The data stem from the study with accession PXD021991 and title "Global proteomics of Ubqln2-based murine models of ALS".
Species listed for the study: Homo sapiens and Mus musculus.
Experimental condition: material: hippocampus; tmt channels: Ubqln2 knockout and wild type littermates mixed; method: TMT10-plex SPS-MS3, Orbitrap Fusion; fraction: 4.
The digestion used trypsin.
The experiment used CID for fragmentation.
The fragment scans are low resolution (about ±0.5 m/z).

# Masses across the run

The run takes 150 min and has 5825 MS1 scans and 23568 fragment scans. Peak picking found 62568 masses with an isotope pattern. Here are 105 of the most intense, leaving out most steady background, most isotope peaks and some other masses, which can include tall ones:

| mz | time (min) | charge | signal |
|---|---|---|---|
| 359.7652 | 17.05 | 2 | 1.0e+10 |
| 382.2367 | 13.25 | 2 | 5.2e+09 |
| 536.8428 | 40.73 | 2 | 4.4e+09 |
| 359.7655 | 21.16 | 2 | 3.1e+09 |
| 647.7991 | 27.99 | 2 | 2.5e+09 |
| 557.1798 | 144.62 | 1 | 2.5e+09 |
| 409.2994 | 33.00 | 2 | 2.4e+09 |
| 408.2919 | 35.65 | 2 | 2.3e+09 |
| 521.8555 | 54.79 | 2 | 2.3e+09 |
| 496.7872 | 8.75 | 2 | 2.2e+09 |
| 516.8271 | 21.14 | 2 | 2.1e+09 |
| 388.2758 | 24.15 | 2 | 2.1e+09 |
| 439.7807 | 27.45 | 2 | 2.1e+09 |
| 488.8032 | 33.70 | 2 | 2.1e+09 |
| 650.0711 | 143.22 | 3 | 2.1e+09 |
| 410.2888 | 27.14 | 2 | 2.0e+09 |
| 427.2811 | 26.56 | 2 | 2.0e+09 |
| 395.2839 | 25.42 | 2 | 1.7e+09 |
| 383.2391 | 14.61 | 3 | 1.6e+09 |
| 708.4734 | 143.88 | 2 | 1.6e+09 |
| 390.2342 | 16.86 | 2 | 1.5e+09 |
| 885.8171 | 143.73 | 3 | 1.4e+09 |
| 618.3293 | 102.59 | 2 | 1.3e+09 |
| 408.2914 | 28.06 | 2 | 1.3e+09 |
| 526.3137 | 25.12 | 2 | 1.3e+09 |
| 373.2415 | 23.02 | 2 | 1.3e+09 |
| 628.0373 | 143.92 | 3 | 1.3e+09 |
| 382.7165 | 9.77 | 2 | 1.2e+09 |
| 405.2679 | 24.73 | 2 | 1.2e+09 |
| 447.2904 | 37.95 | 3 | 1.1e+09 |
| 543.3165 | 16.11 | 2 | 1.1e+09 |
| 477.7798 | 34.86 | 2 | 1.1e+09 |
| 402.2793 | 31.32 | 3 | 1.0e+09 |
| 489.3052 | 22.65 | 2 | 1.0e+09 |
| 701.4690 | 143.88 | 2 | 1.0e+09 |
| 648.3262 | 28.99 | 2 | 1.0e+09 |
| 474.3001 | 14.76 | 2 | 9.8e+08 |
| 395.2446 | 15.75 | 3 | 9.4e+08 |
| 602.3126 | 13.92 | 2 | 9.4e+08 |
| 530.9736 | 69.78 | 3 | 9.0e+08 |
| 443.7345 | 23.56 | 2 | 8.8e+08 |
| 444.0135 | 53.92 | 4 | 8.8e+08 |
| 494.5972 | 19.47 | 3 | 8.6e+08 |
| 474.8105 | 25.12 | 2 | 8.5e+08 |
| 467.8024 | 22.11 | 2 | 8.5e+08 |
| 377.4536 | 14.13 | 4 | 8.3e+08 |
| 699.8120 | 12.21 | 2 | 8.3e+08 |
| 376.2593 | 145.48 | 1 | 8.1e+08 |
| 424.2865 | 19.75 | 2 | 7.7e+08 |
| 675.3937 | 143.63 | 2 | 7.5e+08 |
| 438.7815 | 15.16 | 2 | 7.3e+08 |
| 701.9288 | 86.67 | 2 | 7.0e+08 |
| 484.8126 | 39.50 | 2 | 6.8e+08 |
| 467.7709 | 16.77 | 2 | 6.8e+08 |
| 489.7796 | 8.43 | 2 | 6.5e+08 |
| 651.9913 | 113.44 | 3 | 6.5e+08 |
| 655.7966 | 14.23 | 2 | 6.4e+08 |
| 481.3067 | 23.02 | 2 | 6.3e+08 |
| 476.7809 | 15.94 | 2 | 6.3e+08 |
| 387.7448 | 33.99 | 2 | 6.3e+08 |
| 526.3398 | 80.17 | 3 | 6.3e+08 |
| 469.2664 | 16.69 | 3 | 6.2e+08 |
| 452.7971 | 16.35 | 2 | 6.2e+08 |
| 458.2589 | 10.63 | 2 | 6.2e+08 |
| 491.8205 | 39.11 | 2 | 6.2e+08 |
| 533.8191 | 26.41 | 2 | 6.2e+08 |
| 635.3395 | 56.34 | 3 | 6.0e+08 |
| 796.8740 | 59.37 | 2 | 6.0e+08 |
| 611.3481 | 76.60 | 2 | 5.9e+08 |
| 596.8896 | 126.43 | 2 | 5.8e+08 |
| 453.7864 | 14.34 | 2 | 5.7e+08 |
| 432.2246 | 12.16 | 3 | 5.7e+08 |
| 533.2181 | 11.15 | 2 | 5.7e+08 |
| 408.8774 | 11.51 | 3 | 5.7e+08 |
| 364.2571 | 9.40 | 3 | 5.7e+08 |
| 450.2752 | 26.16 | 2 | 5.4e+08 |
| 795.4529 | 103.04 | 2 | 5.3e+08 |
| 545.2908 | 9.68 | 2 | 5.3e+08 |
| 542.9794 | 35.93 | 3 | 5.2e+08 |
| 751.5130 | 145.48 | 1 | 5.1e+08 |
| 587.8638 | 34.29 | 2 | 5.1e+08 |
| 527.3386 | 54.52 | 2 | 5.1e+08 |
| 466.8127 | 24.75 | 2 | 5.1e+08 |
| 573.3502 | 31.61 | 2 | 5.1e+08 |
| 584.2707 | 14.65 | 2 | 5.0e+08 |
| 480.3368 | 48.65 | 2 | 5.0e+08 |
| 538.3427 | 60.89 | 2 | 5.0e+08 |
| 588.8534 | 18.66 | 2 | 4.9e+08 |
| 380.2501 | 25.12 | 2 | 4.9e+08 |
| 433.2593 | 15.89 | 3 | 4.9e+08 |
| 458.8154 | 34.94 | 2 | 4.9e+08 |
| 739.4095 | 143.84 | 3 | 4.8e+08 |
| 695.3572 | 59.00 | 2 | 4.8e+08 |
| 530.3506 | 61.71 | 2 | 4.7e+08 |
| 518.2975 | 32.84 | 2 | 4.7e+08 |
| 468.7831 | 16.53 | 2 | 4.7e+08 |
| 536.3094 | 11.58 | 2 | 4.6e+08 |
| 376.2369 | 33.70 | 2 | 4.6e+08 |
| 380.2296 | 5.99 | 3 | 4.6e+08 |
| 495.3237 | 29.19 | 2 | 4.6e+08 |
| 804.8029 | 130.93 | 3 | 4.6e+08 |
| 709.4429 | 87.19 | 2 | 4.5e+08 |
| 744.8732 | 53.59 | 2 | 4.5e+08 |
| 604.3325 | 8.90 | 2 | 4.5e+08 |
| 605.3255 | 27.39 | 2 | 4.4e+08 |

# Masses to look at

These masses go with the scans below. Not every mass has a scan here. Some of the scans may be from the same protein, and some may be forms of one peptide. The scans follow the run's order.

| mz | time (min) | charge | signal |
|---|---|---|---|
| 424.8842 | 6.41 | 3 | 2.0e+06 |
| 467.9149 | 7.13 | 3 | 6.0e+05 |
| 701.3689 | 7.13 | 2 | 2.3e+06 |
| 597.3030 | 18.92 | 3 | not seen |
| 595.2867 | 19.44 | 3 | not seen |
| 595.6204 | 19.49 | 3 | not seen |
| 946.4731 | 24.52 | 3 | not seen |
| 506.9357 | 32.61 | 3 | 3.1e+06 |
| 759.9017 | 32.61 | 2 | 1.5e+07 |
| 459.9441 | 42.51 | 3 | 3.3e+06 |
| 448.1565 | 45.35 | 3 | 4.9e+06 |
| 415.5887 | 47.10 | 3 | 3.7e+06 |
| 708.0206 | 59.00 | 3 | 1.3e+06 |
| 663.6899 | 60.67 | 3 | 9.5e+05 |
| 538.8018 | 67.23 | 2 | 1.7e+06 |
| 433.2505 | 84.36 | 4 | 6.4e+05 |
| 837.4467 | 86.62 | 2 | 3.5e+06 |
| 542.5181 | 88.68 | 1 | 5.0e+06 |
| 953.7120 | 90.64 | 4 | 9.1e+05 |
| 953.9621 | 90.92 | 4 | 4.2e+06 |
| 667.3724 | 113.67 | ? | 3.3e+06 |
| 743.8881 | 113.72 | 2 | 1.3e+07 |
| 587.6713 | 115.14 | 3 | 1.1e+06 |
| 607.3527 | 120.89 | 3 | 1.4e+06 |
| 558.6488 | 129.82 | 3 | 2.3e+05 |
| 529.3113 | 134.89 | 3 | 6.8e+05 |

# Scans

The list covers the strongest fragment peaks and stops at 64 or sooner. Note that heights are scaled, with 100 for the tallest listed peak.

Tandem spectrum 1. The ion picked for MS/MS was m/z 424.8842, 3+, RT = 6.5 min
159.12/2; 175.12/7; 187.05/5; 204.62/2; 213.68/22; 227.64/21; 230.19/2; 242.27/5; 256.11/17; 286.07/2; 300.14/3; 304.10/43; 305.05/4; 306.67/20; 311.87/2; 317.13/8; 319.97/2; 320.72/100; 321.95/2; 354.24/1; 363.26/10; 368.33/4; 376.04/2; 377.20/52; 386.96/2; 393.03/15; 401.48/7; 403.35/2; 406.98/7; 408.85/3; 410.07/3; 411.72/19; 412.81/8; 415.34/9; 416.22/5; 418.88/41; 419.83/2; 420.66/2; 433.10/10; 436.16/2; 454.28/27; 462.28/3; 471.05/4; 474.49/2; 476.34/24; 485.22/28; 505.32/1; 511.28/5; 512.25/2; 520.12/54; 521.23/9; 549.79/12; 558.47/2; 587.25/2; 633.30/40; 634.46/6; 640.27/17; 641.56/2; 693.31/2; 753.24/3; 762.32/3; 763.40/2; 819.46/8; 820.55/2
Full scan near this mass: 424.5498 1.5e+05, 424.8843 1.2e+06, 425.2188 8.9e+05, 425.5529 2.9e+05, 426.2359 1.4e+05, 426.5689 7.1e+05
Identified fragments: y1 (175.12); b2^2 (227.64); b3^2 (256.11); y2 (304.10); b1 or y5^2 (317.13); b4^2 (320.72); b5-H2O^2 (368.33); b5^2 (377.20); y7^2 (410.07); b6-H2O^2 (411.72); precursor-H2O^3 (418.88); y3 (433.10); b2 (454.28); b7-H2O^2 (476.34); b7^2 (485.22); b3 (511.28); b3+i (512.25); y4 (520.12); y4+i (521.23); b8^2 (549.79); y5 (633.30); y5+i (634.46); b4 (640.27); b5 (753.24); y6 (762.32); y6+i (763.40); y7 (819.46); y7+i (820.55)
Peptide call: [TMT6plex]-SHGELSEER
Confidence: very strong, 99%
From: Calcium-binding and coiled-coil domain-containing protein 1 (Calcoco1, Q8CGU1)

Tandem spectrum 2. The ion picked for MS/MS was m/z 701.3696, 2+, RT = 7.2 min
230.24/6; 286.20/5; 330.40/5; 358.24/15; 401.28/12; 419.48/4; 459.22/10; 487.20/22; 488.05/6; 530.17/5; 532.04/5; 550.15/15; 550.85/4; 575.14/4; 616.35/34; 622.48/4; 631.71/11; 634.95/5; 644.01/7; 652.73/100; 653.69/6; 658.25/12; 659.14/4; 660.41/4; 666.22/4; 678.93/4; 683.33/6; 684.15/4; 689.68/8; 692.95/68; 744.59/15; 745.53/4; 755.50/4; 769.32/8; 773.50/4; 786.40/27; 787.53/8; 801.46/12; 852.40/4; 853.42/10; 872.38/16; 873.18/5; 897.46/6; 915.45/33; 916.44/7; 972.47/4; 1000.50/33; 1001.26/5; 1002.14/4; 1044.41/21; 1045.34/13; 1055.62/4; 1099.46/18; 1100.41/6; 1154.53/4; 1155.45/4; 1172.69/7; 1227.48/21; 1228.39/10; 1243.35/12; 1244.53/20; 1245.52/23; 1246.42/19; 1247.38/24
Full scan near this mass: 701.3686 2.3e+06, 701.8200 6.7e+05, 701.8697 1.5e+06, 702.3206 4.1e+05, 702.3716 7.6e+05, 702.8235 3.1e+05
Identified fragments: y2-NH3 (286.20); b1 (358.24); a2 (459.22); b2 (487.20); b2+i (488.05); y4 (530.17); b3 (616.35); y6 (658.25); y6+i (659.14); b4 (744.59); b4+i (745.53); y7-NH3 (769.32); y7 (786.40); y7+i (787.53); b5 (801.46); b6 (872.38); y8-H2O (897.46); y8 (915.45); y8+i (916.44); a7 (972.47); b7 (1000.50); y9 (1044.41); y9+i (1045.34); b8 (1099.46); b8+i (1100.41); b9 (1227.48); b9+i (1228.39)
Peptide call: [TMT6plex]-QEEQGAQVQR
Confidence: very strong, 99%
From: Calcium-binding and coiled-coil domain-containing protein 1 (Calcoco1, Q8CGU1)

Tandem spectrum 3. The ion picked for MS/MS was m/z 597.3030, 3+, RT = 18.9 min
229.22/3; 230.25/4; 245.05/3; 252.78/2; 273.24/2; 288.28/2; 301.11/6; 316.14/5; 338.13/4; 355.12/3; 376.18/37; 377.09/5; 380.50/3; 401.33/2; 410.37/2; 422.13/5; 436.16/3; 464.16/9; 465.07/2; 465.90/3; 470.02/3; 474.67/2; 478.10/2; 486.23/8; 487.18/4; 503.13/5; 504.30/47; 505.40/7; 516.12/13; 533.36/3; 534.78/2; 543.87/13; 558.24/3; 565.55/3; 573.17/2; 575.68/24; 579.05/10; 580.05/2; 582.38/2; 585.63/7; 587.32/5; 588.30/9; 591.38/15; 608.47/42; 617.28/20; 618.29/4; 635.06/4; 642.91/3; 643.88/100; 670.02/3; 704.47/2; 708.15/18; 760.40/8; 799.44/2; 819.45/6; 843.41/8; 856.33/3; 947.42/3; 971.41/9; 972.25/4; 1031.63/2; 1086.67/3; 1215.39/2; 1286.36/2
Identified fragments: y1 (376.18); y1+i (377.09); y5^2 (410.37); b6^2 (422.13); b3 (503.13); y2 (504.30); y2+i (505.40); b8^2 (543.87); y8-NH3^2 (579.05); y8^2 (587.32); precursor-H2O^3 (591.38); b9^2 (608.47); b4 (617.28); b4+i (618.29); b10^2 (643.88); y4 (704.47); b11^2 (708.15); y5 (819.45); b6 (843.41); y6 (947.42); b7 (971.41); b7+i (972.25)
Peptide call: [TMT6plex]-SGENPEQDEAQK[TMT6plex]
Confidence: very strong, 99%
From: Sterol O-acyltransferase 1 (Soat1, Q61263)

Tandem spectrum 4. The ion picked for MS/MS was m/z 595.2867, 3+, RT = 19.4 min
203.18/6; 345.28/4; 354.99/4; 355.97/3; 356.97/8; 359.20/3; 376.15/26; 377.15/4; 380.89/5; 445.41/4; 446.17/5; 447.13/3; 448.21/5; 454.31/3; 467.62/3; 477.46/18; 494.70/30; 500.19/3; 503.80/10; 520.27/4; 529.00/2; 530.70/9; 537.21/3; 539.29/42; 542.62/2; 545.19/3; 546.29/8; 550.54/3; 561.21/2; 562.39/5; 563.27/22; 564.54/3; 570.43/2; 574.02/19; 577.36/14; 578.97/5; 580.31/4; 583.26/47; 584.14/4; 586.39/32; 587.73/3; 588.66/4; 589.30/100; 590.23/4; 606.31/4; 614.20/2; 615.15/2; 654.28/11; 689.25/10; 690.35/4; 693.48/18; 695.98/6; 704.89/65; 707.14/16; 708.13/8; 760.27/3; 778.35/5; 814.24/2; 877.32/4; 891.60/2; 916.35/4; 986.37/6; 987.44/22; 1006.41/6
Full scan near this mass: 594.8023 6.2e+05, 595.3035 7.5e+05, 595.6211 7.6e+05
Identified fragments: y1 (376.15); y1+i (377.15); b2 (446.17); y6^2 (454.31); y2 (477.46); b7-H2O^2 (494.70); b7^2 (503.80); b8-H2O^2 or b8-NH3^2 (530.70); b8^2 (539.29); y8^2 (546.29); precursor-H2O^3 (589.30); b3 (606.31); b10^2 (654.28); y4-H2O (689.25); b4 (693.48); b11^2 (704.89); y4 (707.14); y4+i (708.13); y5 (778.35); b6 (877.32); b7 (1006.41)
Peptide call: [TMT6plex]-ESC[Carbamidomethyl]SPSEADDTK[TMT6plex]
Confidence: very strong, 99%
From: Voltage-gated inwardly rectifying potassium channel KCNH7 (Kcnh7, Q9ER47)

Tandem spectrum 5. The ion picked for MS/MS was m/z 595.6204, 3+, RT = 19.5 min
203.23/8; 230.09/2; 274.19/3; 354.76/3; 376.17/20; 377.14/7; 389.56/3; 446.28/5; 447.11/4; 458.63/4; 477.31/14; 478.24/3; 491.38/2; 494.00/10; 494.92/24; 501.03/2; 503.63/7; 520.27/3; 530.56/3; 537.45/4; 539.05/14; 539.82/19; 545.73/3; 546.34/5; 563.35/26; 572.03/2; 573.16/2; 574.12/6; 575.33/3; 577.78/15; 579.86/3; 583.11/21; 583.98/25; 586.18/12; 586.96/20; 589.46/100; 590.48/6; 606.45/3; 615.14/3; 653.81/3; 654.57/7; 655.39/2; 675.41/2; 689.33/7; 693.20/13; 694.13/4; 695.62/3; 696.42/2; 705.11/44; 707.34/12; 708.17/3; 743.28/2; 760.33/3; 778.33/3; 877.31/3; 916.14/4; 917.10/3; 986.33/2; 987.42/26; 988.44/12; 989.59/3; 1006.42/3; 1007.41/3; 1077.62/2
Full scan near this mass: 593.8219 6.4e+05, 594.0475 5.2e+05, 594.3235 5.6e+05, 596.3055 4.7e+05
Identified fragments: y1 (376.17); y1+i (377.14); b2 (446.28); y2 (477.31); y2+i (478.24); b7-H2O^2 (494.92); b8^2 (539.05); y8^2 (546.34); precursor-H2O^3 (589.46); y4-H2O (689.33); b4 (693.20); b4+i (694.13); b11^2 (705.11); y4 (707.34); y4+i (708.17); y5-H2O (760.33); y5 (778.33); b6 (877.31); b7 (1006.42)
Peptide call: [TMT6plex]-ESC[Carbamidomethyl]SPSEADDTK[TMT6plex] picked at isotope +1
Confidence: very strong, 99%
From: Voltage-gated inwardly rectifying potassium channel KCNH7 (Kcnh7, Q9ER47)

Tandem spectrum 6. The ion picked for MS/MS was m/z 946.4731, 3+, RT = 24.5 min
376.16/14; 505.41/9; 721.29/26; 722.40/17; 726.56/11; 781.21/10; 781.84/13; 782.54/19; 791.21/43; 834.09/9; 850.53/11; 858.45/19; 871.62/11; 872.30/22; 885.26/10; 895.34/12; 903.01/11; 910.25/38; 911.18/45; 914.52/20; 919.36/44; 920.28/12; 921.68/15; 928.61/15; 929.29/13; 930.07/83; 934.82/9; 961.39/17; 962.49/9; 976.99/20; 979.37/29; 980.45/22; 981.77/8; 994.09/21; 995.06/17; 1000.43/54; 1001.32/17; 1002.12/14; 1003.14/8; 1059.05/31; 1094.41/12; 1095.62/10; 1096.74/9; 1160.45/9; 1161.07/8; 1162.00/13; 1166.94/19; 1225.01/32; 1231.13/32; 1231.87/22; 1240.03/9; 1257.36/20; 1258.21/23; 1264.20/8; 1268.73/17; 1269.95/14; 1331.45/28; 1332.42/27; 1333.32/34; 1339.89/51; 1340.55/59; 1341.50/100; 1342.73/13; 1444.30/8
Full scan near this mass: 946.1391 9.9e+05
Identified fragments: y1 (376.16); y2 (505.41); y4 (721.29); y8^2 (726.56); y9^2 (791.21); y5 (850.53); b11^2 (872.30); b6 (885.26); y11^2 (919.36); b12^2 (930.07); y6-H2O (961.39); y6-H2O+i (962.49); y12^2 (976.99); y6 (979.37); y6+i (980.45); b7 (1000.43); b7+i (1001.32); b14^2 (1059.05); y7 (1094.41); b16^2 (1166.94); b17^2 (1231.87); b9 (1257.36)
Peptide call: [TMT6plex]-AAQQQEDQEQ[Deamidated]K[TMT6plex]DEESEEK[TMT6plex]
Confidence: moderate, 80%
Runners-up: [TMT6plex]-AAQQQEDQ[Deamidated]EQK[TMT6plex]DEESEEK[TMT6plex] [very weak, 10%]; [TMT6plex]-AAQQQEDQEQK[TMT6plex]DEESEEK[TMT6plex] picked at isotope +1 [very weak, 10%]
From: Immunoglobulin-binding protein 1 (Igbp1, Q61249)

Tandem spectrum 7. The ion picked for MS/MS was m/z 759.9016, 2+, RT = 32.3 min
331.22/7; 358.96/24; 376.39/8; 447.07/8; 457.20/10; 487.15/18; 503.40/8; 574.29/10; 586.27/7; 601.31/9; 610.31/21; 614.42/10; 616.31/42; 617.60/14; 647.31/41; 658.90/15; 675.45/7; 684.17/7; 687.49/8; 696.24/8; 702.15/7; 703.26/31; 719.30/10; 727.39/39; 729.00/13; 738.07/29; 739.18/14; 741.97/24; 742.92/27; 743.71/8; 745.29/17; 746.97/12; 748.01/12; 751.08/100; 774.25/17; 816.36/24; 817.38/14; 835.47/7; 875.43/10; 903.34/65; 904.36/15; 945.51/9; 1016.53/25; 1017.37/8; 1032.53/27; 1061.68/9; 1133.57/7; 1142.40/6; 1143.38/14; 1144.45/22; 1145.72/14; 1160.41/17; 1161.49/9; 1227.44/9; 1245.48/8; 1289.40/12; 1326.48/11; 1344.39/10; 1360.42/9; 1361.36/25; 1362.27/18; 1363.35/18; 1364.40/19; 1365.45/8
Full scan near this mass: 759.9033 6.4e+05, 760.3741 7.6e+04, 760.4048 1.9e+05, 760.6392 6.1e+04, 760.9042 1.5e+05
Identified fragments: a1 (331.22); b2 (487.15); b3 (574.29); y5 (616.31); a4 (675.45); b4 (703.26); y6 (745.29); precursor-H2O^2 (751.08); b5 (774.25); y7 (816.36); y7+i (817.38); b6 (903.34); b6+i (904.36); y8 (945.51); b7 (1016.53); b7+i (1017.37); y9 (1032.53); y10-H2O (1142.40); b8 (1144.45); y10 (1160.41); y10+i (1161.49); b9-H2O (1227.44); b9 (1245.48); b10-H2O (1326.48)
Peptide call: [TMT6plex]-EQSEAELQTVR
Confidence: very strong, 99%
From: Calcium-binding and coiled-coil domain-containing protein 1 (Calcoco1, Q8CGU1)

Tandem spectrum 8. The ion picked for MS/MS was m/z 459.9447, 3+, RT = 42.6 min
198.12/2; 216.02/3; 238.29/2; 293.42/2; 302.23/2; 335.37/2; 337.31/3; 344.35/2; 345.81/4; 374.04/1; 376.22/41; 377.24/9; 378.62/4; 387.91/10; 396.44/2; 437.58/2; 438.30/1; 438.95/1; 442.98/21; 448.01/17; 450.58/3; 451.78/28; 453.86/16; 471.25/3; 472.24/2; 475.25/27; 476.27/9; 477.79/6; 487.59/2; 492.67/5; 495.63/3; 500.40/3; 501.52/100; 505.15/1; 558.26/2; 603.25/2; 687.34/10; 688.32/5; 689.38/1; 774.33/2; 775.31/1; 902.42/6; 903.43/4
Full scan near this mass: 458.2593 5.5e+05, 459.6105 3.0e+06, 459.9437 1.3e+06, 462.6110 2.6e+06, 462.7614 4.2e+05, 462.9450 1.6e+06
Identified fragments: y3^2 (302.23); y4^2 (345.81); y1 (376.22); y1+i (377.24); b5-H2O^2 (378.62); b5^2 (387.91); b6-H2O^2 (442.98); b6^2 (451.78); b2 (471.25); y2 (475.25); y2+i (476.27); b7^2 (501.52); b3 (558.26); y3 (603.25); b4 (687.34); b4+i (688.32); b5 (774.33); b5+i (775.31); b6 (902.42)
Peptide call: [TMT6plex]-QLSESQVK[TMT6plex] picked at isotope +1
Confidence: strong, 85%
Runners-up: something else [very weak, 15%]
From: Serine/threonine-protein phosphatase 2A catalytic subunit alpha isoform (Ppp2ca, P63330)

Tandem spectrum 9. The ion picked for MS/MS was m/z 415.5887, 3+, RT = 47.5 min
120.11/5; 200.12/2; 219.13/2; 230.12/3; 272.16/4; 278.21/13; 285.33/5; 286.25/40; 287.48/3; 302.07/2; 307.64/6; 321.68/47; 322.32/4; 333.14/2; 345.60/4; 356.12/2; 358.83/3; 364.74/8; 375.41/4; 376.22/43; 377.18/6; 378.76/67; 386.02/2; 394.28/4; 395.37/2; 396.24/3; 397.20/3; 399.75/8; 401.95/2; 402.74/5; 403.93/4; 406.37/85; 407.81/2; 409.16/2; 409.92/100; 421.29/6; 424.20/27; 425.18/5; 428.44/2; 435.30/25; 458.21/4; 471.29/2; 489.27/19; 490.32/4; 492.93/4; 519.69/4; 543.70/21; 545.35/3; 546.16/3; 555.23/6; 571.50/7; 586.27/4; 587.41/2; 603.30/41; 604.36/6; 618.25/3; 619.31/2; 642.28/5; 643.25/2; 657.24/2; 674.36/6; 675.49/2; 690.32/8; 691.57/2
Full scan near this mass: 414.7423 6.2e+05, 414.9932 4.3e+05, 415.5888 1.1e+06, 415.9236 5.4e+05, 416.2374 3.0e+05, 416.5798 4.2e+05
Identified fragments: immonium F (120.11); b3^2 (286.25); b4^2 (321.68); y1 (376.22); y1+i (377.18); b5^2 (378.76); a2 (396.24); b2 (424.20); b2+i (425.18); b6^2 (435.30); y2 (489.27); y2+i (490.32); y3-NH3 (586.27); y3-NH3+i (587.41); y3 (603.30); y3+i (604.36); b4 (642.28); b4+i (643.25); y4 (674.36); y4+i (675.49)
Peptide call: [TMT6plex]-GHFANLK[TMT6plex]
Confidence: very strong, 98%
From: Trafficking protein particle complex subunit 9 (Trappc9, Q3U0M1)

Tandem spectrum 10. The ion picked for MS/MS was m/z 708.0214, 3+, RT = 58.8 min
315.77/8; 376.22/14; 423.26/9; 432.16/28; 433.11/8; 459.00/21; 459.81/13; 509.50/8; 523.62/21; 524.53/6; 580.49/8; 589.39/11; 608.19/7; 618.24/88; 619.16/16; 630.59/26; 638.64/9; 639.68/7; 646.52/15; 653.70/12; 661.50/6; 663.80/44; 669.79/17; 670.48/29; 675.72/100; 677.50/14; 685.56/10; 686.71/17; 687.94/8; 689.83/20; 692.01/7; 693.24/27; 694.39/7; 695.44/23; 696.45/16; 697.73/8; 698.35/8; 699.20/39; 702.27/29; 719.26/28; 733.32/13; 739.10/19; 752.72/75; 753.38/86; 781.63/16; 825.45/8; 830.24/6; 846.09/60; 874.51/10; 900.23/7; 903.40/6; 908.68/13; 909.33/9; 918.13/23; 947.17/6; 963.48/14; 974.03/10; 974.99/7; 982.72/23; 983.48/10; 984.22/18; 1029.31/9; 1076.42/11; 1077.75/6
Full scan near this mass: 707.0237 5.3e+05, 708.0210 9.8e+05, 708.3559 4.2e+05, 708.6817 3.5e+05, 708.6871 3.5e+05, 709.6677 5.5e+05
Identified fragments: y4 (432.16); y4+i (433.11); b8^2 (580.49); y6 (618.24); y6+i (619.16); b4 (646.52); b10^2 (695.44); precursor-H2O^3 (702.27); y7 (733.32); y13^2 (739.10); b11^2 (752.72); b12^2 (781.63); b13^2 (846.09); b14^2 (874.51); y16^2 (903.40); b15^2 (918.13); y9 (963.48); y10 (1076.42)
Peptide call: [TMT6plex]-SLSERDELTEDGEGSIR
Confidence: very strong, 99%
From: SH3 and cysteine-rich domain-containing protein 2 (Stac2, Q8R1B0)

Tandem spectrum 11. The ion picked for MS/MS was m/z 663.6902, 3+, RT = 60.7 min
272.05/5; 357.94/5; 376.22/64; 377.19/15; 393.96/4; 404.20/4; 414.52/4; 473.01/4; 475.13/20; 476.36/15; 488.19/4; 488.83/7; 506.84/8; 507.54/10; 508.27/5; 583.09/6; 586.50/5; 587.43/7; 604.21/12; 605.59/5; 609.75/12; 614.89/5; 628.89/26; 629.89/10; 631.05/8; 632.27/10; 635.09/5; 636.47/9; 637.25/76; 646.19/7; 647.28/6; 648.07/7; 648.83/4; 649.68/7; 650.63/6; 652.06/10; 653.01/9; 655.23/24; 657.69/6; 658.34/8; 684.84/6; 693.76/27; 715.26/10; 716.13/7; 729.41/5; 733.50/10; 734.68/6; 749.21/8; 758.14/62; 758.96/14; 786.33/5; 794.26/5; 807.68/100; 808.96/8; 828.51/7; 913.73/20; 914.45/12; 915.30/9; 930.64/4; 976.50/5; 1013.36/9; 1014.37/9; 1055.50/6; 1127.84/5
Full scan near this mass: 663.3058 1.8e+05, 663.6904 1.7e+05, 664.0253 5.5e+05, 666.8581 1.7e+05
Identified fragments: y1 (376.22); y1+i (377.19); y2 (475.13); y6^2 (488.83); b7^2 (507.54); y3 (604.21); b9^2 or y9-H2O^2 (628.89); b4 (715.26); y4 (733.50); y4+i (734.68); b11^2 (758.14); b5 (786.33); b12^2 (807.68); b6 (914.45); b6+i (915.30); y6 (976.50); b7 (1013.36)
Peptide call: [TMT6plex]-EVQEAQVNEEEVK[TMT6plex]
Confidence: very strong, 99%
From: Ras association domain-containing protein 8 (Rassf8, Q8CJ96)

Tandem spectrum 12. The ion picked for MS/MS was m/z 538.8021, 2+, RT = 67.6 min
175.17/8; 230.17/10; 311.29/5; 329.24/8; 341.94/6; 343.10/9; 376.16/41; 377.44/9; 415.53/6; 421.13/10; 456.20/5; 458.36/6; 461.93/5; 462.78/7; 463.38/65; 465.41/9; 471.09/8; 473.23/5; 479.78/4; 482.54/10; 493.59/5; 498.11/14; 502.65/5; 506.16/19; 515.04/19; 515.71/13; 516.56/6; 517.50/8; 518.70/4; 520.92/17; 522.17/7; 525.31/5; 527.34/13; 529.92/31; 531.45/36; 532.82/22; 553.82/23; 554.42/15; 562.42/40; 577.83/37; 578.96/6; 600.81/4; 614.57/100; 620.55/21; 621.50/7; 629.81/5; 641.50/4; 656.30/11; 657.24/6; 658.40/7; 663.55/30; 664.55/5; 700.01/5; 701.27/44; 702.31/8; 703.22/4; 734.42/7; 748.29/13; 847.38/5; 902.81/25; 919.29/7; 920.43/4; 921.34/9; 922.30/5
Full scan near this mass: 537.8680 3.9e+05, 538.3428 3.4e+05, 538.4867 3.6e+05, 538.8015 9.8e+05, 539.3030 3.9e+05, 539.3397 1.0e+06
Identified fragments: a3 (230.17); b4 (329.24); y1 (376.16); y2 (463.38); y7^2 (482.54); b5 (515.04); precursor-H2O^2 (529.92); y3 (562.42); b7 (701.27); b7+i (702.31); y4 (748.29)
Peptide call: [Acetyl]-AGSAWVSK[TMT6plex]
Confidence: strong, 95%
From: Isocitrate dehydrogenase [NAD] subunit alpha, mitochondrial (Idh3a, Q9D6R2)

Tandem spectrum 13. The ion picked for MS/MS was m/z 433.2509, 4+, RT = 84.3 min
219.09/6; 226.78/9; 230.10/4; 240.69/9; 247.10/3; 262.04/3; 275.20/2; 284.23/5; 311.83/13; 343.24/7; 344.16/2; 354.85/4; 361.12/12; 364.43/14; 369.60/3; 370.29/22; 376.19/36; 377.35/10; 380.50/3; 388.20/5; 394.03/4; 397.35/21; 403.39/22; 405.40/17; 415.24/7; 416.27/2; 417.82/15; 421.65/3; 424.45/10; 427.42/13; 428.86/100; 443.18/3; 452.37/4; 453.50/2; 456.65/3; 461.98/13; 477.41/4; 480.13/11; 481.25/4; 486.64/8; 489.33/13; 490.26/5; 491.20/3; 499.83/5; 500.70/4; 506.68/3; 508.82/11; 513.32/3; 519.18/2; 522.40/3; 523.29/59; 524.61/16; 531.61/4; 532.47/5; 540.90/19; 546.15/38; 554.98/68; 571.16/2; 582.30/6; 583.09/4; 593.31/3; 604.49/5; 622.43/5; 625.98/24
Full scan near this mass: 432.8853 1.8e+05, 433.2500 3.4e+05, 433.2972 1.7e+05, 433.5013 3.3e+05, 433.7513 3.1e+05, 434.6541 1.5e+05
Identified fragments: b2^2 (240.69); y3^2 (311.83); b1 (343.24); b7^3 (370.29); y1 (376.19); y1+i (377.35); b8^3 (403.39); y8^3 (417.82); precursor-H2O^4 (428.86); b2 (480.13); b2+i (481.25); y6^2 (508.82); y2 (523.29); b7^2 (554.98); y3 (622.43); y8^2 (625.98)
Peptide call: [TMT6plex]-LHSFQEHVFK[TMT6plex]
Confidence: very strong, 99%
From: SH3 and cysteine-rich domain-containing protein 2 (Stac2, Q8R1B0)

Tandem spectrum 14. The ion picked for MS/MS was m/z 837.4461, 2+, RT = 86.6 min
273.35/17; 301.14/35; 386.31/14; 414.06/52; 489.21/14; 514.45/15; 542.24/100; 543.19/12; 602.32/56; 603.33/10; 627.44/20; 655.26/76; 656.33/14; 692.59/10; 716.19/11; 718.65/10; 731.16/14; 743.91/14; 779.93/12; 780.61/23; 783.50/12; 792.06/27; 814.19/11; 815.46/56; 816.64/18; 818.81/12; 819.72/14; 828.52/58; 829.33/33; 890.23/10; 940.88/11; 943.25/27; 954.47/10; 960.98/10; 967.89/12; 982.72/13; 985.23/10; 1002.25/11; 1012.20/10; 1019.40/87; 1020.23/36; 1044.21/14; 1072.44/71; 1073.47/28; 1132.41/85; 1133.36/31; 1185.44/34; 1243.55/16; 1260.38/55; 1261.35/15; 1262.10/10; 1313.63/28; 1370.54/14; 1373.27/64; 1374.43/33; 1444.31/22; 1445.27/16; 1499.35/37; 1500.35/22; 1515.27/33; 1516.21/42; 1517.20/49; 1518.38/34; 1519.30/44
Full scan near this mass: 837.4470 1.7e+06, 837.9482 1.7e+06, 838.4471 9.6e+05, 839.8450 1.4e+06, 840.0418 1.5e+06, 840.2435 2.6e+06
Identified fragments: b1 (301.14); a2 (386.31); b2 (414.06); y4 (489.21); b3 (542.24); b3+i (543.19); y5 (602.32); y5+i (603.33); a4 (627.44); b4 (655.26); b4+i (656.33); y6 (731.16); b5 (815.46); b5+i (816.64); precursor-H2O^2 (828.52); b6 (943.25); y8-NH3 (1002.25); y8 (1019.40); y8+i (1020.23); b7 (1072.44); b7+i (1073.47); y9 (1132.41); y9+i (1133.36); b8 (1185.44); y10-NH3 (1243.55); y10 (1260.38); y10+i (1261.35); b9 (1313.63); b10 (1370.54); y11 (1373.27); y11+i (1374.43)
Peptide call: [TMT6plex]-ALQIC[Carbamidomethyl]QEIQGER
Confidence: very strong, 99%
From: Tetratricopeptide repeat protein 19, mitochondrial (Ttc19, Q8CC21)

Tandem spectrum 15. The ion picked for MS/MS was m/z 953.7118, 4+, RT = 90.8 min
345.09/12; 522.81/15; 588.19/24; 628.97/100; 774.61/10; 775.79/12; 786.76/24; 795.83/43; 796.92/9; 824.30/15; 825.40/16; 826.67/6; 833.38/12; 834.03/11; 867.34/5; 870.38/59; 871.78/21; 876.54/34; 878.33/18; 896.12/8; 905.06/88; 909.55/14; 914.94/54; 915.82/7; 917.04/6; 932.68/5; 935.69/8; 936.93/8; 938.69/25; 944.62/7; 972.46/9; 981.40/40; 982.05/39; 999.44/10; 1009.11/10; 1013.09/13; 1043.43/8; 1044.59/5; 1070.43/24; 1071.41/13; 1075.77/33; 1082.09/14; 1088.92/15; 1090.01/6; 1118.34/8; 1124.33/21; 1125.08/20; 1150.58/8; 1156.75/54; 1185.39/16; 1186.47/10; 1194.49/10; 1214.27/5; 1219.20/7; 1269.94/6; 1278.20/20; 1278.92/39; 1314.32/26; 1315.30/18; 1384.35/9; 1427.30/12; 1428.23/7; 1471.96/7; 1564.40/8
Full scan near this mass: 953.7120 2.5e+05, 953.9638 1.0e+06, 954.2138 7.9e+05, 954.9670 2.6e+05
Identified fragments: y3 (345.09); b5^2 (522.81); b3 (588.19); b7^2 (628.97); b17^3 (795.83); b10^2 (825.40); b18^3 (833.38); y8 (870.38); b19^3 (876.54); b12^2 (909.55); b20^3 (914.94); b21^3 (938.69); b22^3 or y9-H2O (981.40); y9 (999.44); b14^2 (1009.11); y10 (1070.43); y10+i (1071.41); y27^3 (1075.77); y20^2 (1082.09); b15^2 (1088.92); b26^3 (1118.34); b27^3 (1156.75); y11 (1185.39); y11+i (1186.47); b28^3 (1194.49); y23^2 (1278.92); b19^2 (1314.32); y25^2 (1384.35); b22^2 (1471.96)
Peptide call: [TMT6plex]-ENDVK[TMT6plex]PDYETPAAQC[Carbamidomethyl]AHLEDAEPQNADIGR
Confidence: very strong, 99%
From: Pleckstrin homology domain containing, family A member 5 (Plekha5, E9Q6H8)

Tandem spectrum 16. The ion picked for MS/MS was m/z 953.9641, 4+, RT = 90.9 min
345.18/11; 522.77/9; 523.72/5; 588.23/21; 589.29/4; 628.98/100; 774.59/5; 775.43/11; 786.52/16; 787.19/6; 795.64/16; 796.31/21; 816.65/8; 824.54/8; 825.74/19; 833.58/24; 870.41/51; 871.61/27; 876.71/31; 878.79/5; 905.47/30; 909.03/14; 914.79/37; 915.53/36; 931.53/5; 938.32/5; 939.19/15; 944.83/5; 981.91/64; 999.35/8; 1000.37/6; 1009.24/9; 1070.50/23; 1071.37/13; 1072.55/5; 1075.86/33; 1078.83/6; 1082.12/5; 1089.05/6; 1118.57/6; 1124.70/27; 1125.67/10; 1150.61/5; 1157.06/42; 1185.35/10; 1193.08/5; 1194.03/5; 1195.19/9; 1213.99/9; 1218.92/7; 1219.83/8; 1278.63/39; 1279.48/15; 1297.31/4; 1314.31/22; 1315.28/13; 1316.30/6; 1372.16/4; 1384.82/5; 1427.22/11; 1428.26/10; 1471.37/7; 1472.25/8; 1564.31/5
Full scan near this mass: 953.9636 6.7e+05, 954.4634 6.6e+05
Identified fragments: y3 (345.18); b5^2 (522.77); b3 (588.23); b3+i (589.29); b7^2 (628.98); b10^2 (825.74); b18^3 (833.58); y8 (870.41); y8+i (871.61); b19^3 (876.71); b20^3 (914.79); b22^3 (981.91); y9 (999.35); y9+i (1000.37); b14^2 (1009.24); y10 (1070.50); y10+i (1071.37); y27^3 (1075.86); y20^2 (1082.12); b15^2 (1089.05); b16^2 (1124.70); y11 (1185.35); b17^2 (1193.08); y23^2 (1278.63); b19^2 or y12 (1314.31); y25^2 (1384.82)
Peptide call: [TMT6plex]-ENDVK[TMT6plex]PDYETPAAQC[Carbamidomethyl]AHLEDAEPQNADIGR picked at isotope +1
Confidence: very strong, 99%
From: Pleckstrin homology domain containing, family A member 5 (Plekha5, E9Q6H8)

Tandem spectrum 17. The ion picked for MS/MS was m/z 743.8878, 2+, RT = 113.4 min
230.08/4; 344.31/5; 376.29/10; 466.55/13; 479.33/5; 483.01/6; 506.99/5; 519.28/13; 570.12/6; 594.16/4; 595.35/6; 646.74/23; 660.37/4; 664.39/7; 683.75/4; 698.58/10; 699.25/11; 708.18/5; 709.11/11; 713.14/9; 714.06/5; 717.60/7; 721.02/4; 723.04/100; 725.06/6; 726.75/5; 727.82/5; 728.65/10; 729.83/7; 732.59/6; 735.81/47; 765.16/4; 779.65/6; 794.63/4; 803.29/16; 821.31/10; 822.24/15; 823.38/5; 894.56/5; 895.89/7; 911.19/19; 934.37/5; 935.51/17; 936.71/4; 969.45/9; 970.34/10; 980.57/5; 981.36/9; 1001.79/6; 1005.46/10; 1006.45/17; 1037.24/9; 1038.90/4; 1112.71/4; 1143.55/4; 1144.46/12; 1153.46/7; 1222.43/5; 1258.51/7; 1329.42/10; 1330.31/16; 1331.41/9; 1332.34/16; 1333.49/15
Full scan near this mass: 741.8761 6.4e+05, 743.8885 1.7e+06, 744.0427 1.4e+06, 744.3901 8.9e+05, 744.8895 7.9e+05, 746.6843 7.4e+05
Identified fragments: b1 (344.31); a2 (479.33); b3 (594.16); b4 (708.18); precursor-NH3^2 (735.81); b5-H2O (803.29); b5 (821.31); b6 (934.37); y8 (980.57); b7 (1005.46); y9 (1143.55)
Peptide call: [TMT6plex]-NYSNLLAFC[Carbamidomethyl]R
Confidence: strong, 90%
From: Metaxin-2 (Mtx2, O88441)

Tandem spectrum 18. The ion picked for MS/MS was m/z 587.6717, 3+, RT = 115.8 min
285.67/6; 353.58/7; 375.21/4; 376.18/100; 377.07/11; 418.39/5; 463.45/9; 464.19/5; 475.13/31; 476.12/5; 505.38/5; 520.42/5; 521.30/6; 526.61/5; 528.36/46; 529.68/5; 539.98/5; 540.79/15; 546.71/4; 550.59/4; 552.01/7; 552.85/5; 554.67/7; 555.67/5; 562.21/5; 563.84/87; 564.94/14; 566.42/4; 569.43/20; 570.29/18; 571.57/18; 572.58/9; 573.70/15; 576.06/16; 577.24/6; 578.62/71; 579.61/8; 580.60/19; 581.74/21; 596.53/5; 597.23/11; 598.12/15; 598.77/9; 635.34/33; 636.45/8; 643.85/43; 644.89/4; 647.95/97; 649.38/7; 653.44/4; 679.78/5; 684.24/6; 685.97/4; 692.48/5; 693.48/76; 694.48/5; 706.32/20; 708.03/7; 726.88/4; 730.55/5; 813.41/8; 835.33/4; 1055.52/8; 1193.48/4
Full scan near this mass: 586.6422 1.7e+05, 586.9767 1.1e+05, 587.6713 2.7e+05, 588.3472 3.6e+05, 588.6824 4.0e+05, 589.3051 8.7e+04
Identified fragments: y4^2 (353.58); y1 (376.18); y1+i (377.07); b7^2 (463.45); y2 or y6^2 (475.13); b8^2 (528.36); b9^2 (563.84); precursor-H2O^3 (581.74); y3 (635.34); y3+i (636.45); b10^2 (643.85); b11^2 (693.48); y4 (706.32); b6 (813.41); y5 (835.33); b8 (1055.52)
Peptide call: [TMT6plex]-NAGVIELEAC[Carbamidomethyl]VK[TMT6plex]
Confidence: very strong, 99%
From: Trafficking protein particle complex subunit 9 (Trappc9, Q3U0M1)

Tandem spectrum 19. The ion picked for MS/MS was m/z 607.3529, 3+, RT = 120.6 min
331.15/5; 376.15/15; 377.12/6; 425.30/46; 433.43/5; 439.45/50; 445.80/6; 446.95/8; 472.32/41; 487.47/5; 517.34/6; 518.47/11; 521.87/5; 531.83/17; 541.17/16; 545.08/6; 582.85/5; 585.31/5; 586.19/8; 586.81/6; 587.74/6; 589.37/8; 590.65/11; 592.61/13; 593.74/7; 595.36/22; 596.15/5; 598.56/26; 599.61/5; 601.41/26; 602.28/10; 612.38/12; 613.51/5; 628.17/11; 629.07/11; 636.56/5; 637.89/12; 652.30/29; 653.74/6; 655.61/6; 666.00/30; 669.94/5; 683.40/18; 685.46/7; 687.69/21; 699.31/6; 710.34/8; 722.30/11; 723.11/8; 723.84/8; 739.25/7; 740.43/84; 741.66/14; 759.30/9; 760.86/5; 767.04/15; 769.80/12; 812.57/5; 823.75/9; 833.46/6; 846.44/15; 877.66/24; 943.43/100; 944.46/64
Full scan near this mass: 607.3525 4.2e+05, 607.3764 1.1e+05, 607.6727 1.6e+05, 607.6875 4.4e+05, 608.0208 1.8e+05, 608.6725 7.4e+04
Identified fragments: b1 (331.15); b7^2 (439.45); y8^2 (472.32); b3 or y9^2 (541.17); precursor-H2O^3 (601.41); b4 (612.38); b4+i (613.51); y5 (628.17); b5 (683.40); b12^2 (710.34); b6 (740.43); y6 (759.30); b13^2 (767.04); b14^2 (823.75); y7 (846.44); b7 (877.66); y8 (943.43); y8+i (944.46)
Peptide call: [TMT6plex]-TPIAAGHPSMNLLLR
Confidence: very strong, 99%
From: Isocitrate dehydrogenase [NAD] subunit alpha, mitochondrial (Idh3a, Q9D6R2)

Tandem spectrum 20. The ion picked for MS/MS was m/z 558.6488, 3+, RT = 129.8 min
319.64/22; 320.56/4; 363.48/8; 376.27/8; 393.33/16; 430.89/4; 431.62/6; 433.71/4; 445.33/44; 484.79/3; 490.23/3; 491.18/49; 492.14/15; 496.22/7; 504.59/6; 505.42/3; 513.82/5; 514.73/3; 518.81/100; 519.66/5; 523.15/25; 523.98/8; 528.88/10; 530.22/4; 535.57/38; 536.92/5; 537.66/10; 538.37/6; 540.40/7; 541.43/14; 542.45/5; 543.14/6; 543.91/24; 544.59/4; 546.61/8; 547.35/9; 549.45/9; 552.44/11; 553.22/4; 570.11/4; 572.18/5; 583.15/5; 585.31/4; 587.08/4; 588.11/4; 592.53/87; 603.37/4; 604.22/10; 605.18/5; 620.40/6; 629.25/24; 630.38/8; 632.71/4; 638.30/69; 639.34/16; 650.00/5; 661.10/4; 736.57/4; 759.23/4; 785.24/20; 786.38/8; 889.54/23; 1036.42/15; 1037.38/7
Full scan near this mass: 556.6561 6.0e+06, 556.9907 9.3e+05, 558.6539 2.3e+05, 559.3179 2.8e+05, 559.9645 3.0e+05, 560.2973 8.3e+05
Identified fragments: y3^2 (319.64); b5^2 (363.48); y1 (376.27); y4^2 (393.33); b6^2 (445.33); y2 (491.18); y2+i (492.14); b7^2 (518.81); y6^2 (523.15); b8^2 (592.53); b4 (629.25); b4+i (630.38); y3 (638.30); y3+i (639.34); y4 (785.24); y4+i (786.38); b7 (1036.42); b7+i (1037.38)
Peptide call: [TMT6plex]-LGTQPYFFN[Deamidated]K[TMT6plex]
Confidence: very strong, 99%
From: Metaxin-2 (Mtx2, O88441)

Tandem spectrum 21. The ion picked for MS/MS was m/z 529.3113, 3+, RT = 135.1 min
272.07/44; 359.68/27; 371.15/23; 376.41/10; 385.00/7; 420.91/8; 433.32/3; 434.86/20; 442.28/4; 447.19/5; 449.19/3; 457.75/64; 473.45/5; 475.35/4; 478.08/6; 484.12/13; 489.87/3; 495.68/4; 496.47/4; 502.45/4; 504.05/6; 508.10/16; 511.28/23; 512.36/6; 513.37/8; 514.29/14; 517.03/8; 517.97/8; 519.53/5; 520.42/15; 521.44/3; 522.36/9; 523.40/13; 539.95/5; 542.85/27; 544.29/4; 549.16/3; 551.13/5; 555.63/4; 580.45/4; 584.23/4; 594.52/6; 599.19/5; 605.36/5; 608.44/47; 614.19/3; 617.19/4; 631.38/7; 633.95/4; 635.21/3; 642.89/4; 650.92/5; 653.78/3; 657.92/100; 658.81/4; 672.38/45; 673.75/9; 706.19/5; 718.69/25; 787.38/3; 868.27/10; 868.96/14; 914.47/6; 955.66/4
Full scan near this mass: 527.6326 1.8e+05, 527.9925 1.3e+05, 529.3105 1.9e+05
Identified fragments: y2 (272.07); y6^2 (359.68); y3 (371.15); b6^2 (434.86); y8^2 (457.75); y4 (484.12); y9^2 (522.36); precursor-H2O^3 (523.40); b8-H2O^2 (542.85); b9^2 (608.44); y5 (631.38); b10^2 (657.92); b4 (672.38); b6 (868.27); y8 (914.47)
Peptide call: [TMT6plex]-SLIEPVSM[Oxidation]IVPR
Confidence: very strong, 99%
From: Coronin-2A (Coro2a, Q8C0P5)

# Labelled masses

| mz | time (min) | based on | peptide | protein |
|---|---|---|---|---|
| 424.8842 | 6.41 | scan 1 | [TMT6plex]-SHGELSEER | Calcoco1 |
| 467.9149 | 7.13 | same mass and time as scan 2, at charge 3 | [TMT6plex]-QEEQGAQVQR | Calcoco1 |
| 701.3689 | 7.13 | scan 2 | [TMT6plex]-QEEQGAQVQR | Calcoco1 |
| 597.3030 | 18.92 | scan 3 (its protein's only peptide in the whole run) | [TMT6plex]-SGENPEQDEAQK[TMT6plex] | Soat1 (rests on one peptide) |
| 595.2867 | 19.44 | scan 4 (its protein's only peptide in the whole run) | [TMT6plex]-ESC[Carbamidomethyl]SPSEADDTK[TMT6plex] | Kcnh7 (rests on one peptide) |
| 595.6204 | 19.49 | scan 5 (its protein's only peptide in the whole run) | [TMT6plex]-ESC[Carbamidomethyl]SPSEADDTK[TMT6plex] picked at isotope +1 | Kcnh7 (rests on one peptide) |
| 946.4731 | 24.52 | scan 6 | [TMT6plex]-AAQQQEDQEQ[Deamidated]K[TMT6plex]DEESEEK[TMT6plex] (modification uncertain) | Igbp1 |
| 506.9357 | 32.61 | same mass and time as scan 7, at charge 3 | [TMT6plex]-EQSEAELQTVR | Calcoco1 |
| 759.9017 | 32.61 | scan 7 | [TMT6plex]-EQSEAELQTVR | Calcoco1 |
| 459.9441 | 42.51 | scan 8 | [TMT6plex]-QLSESQVK[TMT6plex] picked at isotope +1 | Ppp2ca |
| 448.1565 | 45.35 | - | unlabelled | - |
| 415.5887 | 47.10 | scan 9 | [TMT6plex]-GHFANLK[TMT6plex] | Trappc9 |
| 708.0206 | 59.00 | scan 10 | [TMT6plex]-SLSERDELTEDGEGSIR | Stac2 |
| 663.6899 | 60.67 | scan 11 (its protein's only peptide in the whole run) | [TMT6plex]-EVQEAQVNEEEVK[TMT6plex] | Rassf8 (rests on one peptide) |
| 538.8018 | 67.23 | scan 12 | [Acetyl]-AGSAWVSK[TMT6plex] | Idh3a |
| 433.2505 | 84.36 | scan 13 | [TMT6plex]-LHSFQEHVFK[TMT6plex] | Stac2 |
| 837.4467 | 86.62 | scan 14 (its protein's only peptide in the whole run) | [TMT6plex]-ALQIC[Carbamidomethyl]QEIQGER | Ttc19 (rests on one peptide) |
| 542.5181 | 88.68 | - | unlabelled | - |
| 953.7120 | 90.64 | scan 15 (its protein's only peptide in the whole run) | [TMT6plex]-ENDVK[TMT6plex]PDYETPAAQC[Carbamidomethyl]AHLEDAEPQNADIGR | Plekha5 (rests on one peptide) |
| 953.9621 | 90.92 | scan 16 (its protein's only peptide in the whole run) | [TMT6plex]-ENDVK[TMT6plex]PDYETPAAQC[Carbamidomethyl]AHLEDAEPQNADIGR picked at isotope +1 | Plekha5 (rests on one peptide) |
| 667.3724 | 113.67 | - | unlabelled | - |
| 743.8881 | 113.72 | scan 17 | [TMT6plex]-NYSNLLAFC[Carbamidomethyl]R | Mtx2 |
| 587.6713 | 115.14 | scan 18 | [TMT6plex]-NAGVIELEAC[Carbamidomethyl]VK[TMT6plex] | Trappc9 |
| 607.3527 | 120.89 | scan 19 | [TMT6plex]-TPIAAGHPSMNLLLR | Idh3a |
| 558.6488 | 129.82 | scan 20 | [TMT6plex]-LGTQPYFFN[Deamidated]K[TMT6plex] | Mtx2 |
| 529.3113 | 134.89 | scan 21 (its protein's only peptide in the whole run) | [TMT6plex]-SLIEPVSM[Oxidation]IVPR | Coro2a (rests on one peptide) |

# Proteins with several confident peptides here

- Scans 1, 2 and 7: 3 peptides of Calcium-binding and coiled-coil domain-containing protein 1 (Calcoco1, Q8CGU1). These scans cover residues 208-216, 280-290 and 307-316 of its 691 residues.
- Scans 9 and 18: 2 peptides of Trafficking protein particle complex subunit 9 (Trappc9, Q3U0M1). These scans cover residues 339-350 and 958-964 of its 1148 residues.
- Scans 10 and 13: 2 peptides of SH3 and cysteine-rich domain-containing protein 2 (Stac2, Q8R1B0). These scans cover residues 110-119 and 232-248 of its 408 residues.
- Scans 12 and 19: 2 peptides of Isocitrate dehydrogenase [NAD] subunit alpha, mitochondrial (Idh3a, Q9D6R2). These scans cover residues 2-9 and 101-115 of its 366 residues.
- Scans 17 and 20: 2 peptides of Metaxin-2 (Mtx2, O88441). These scans cover residues 197-206 and 238-247 of its 263 residues.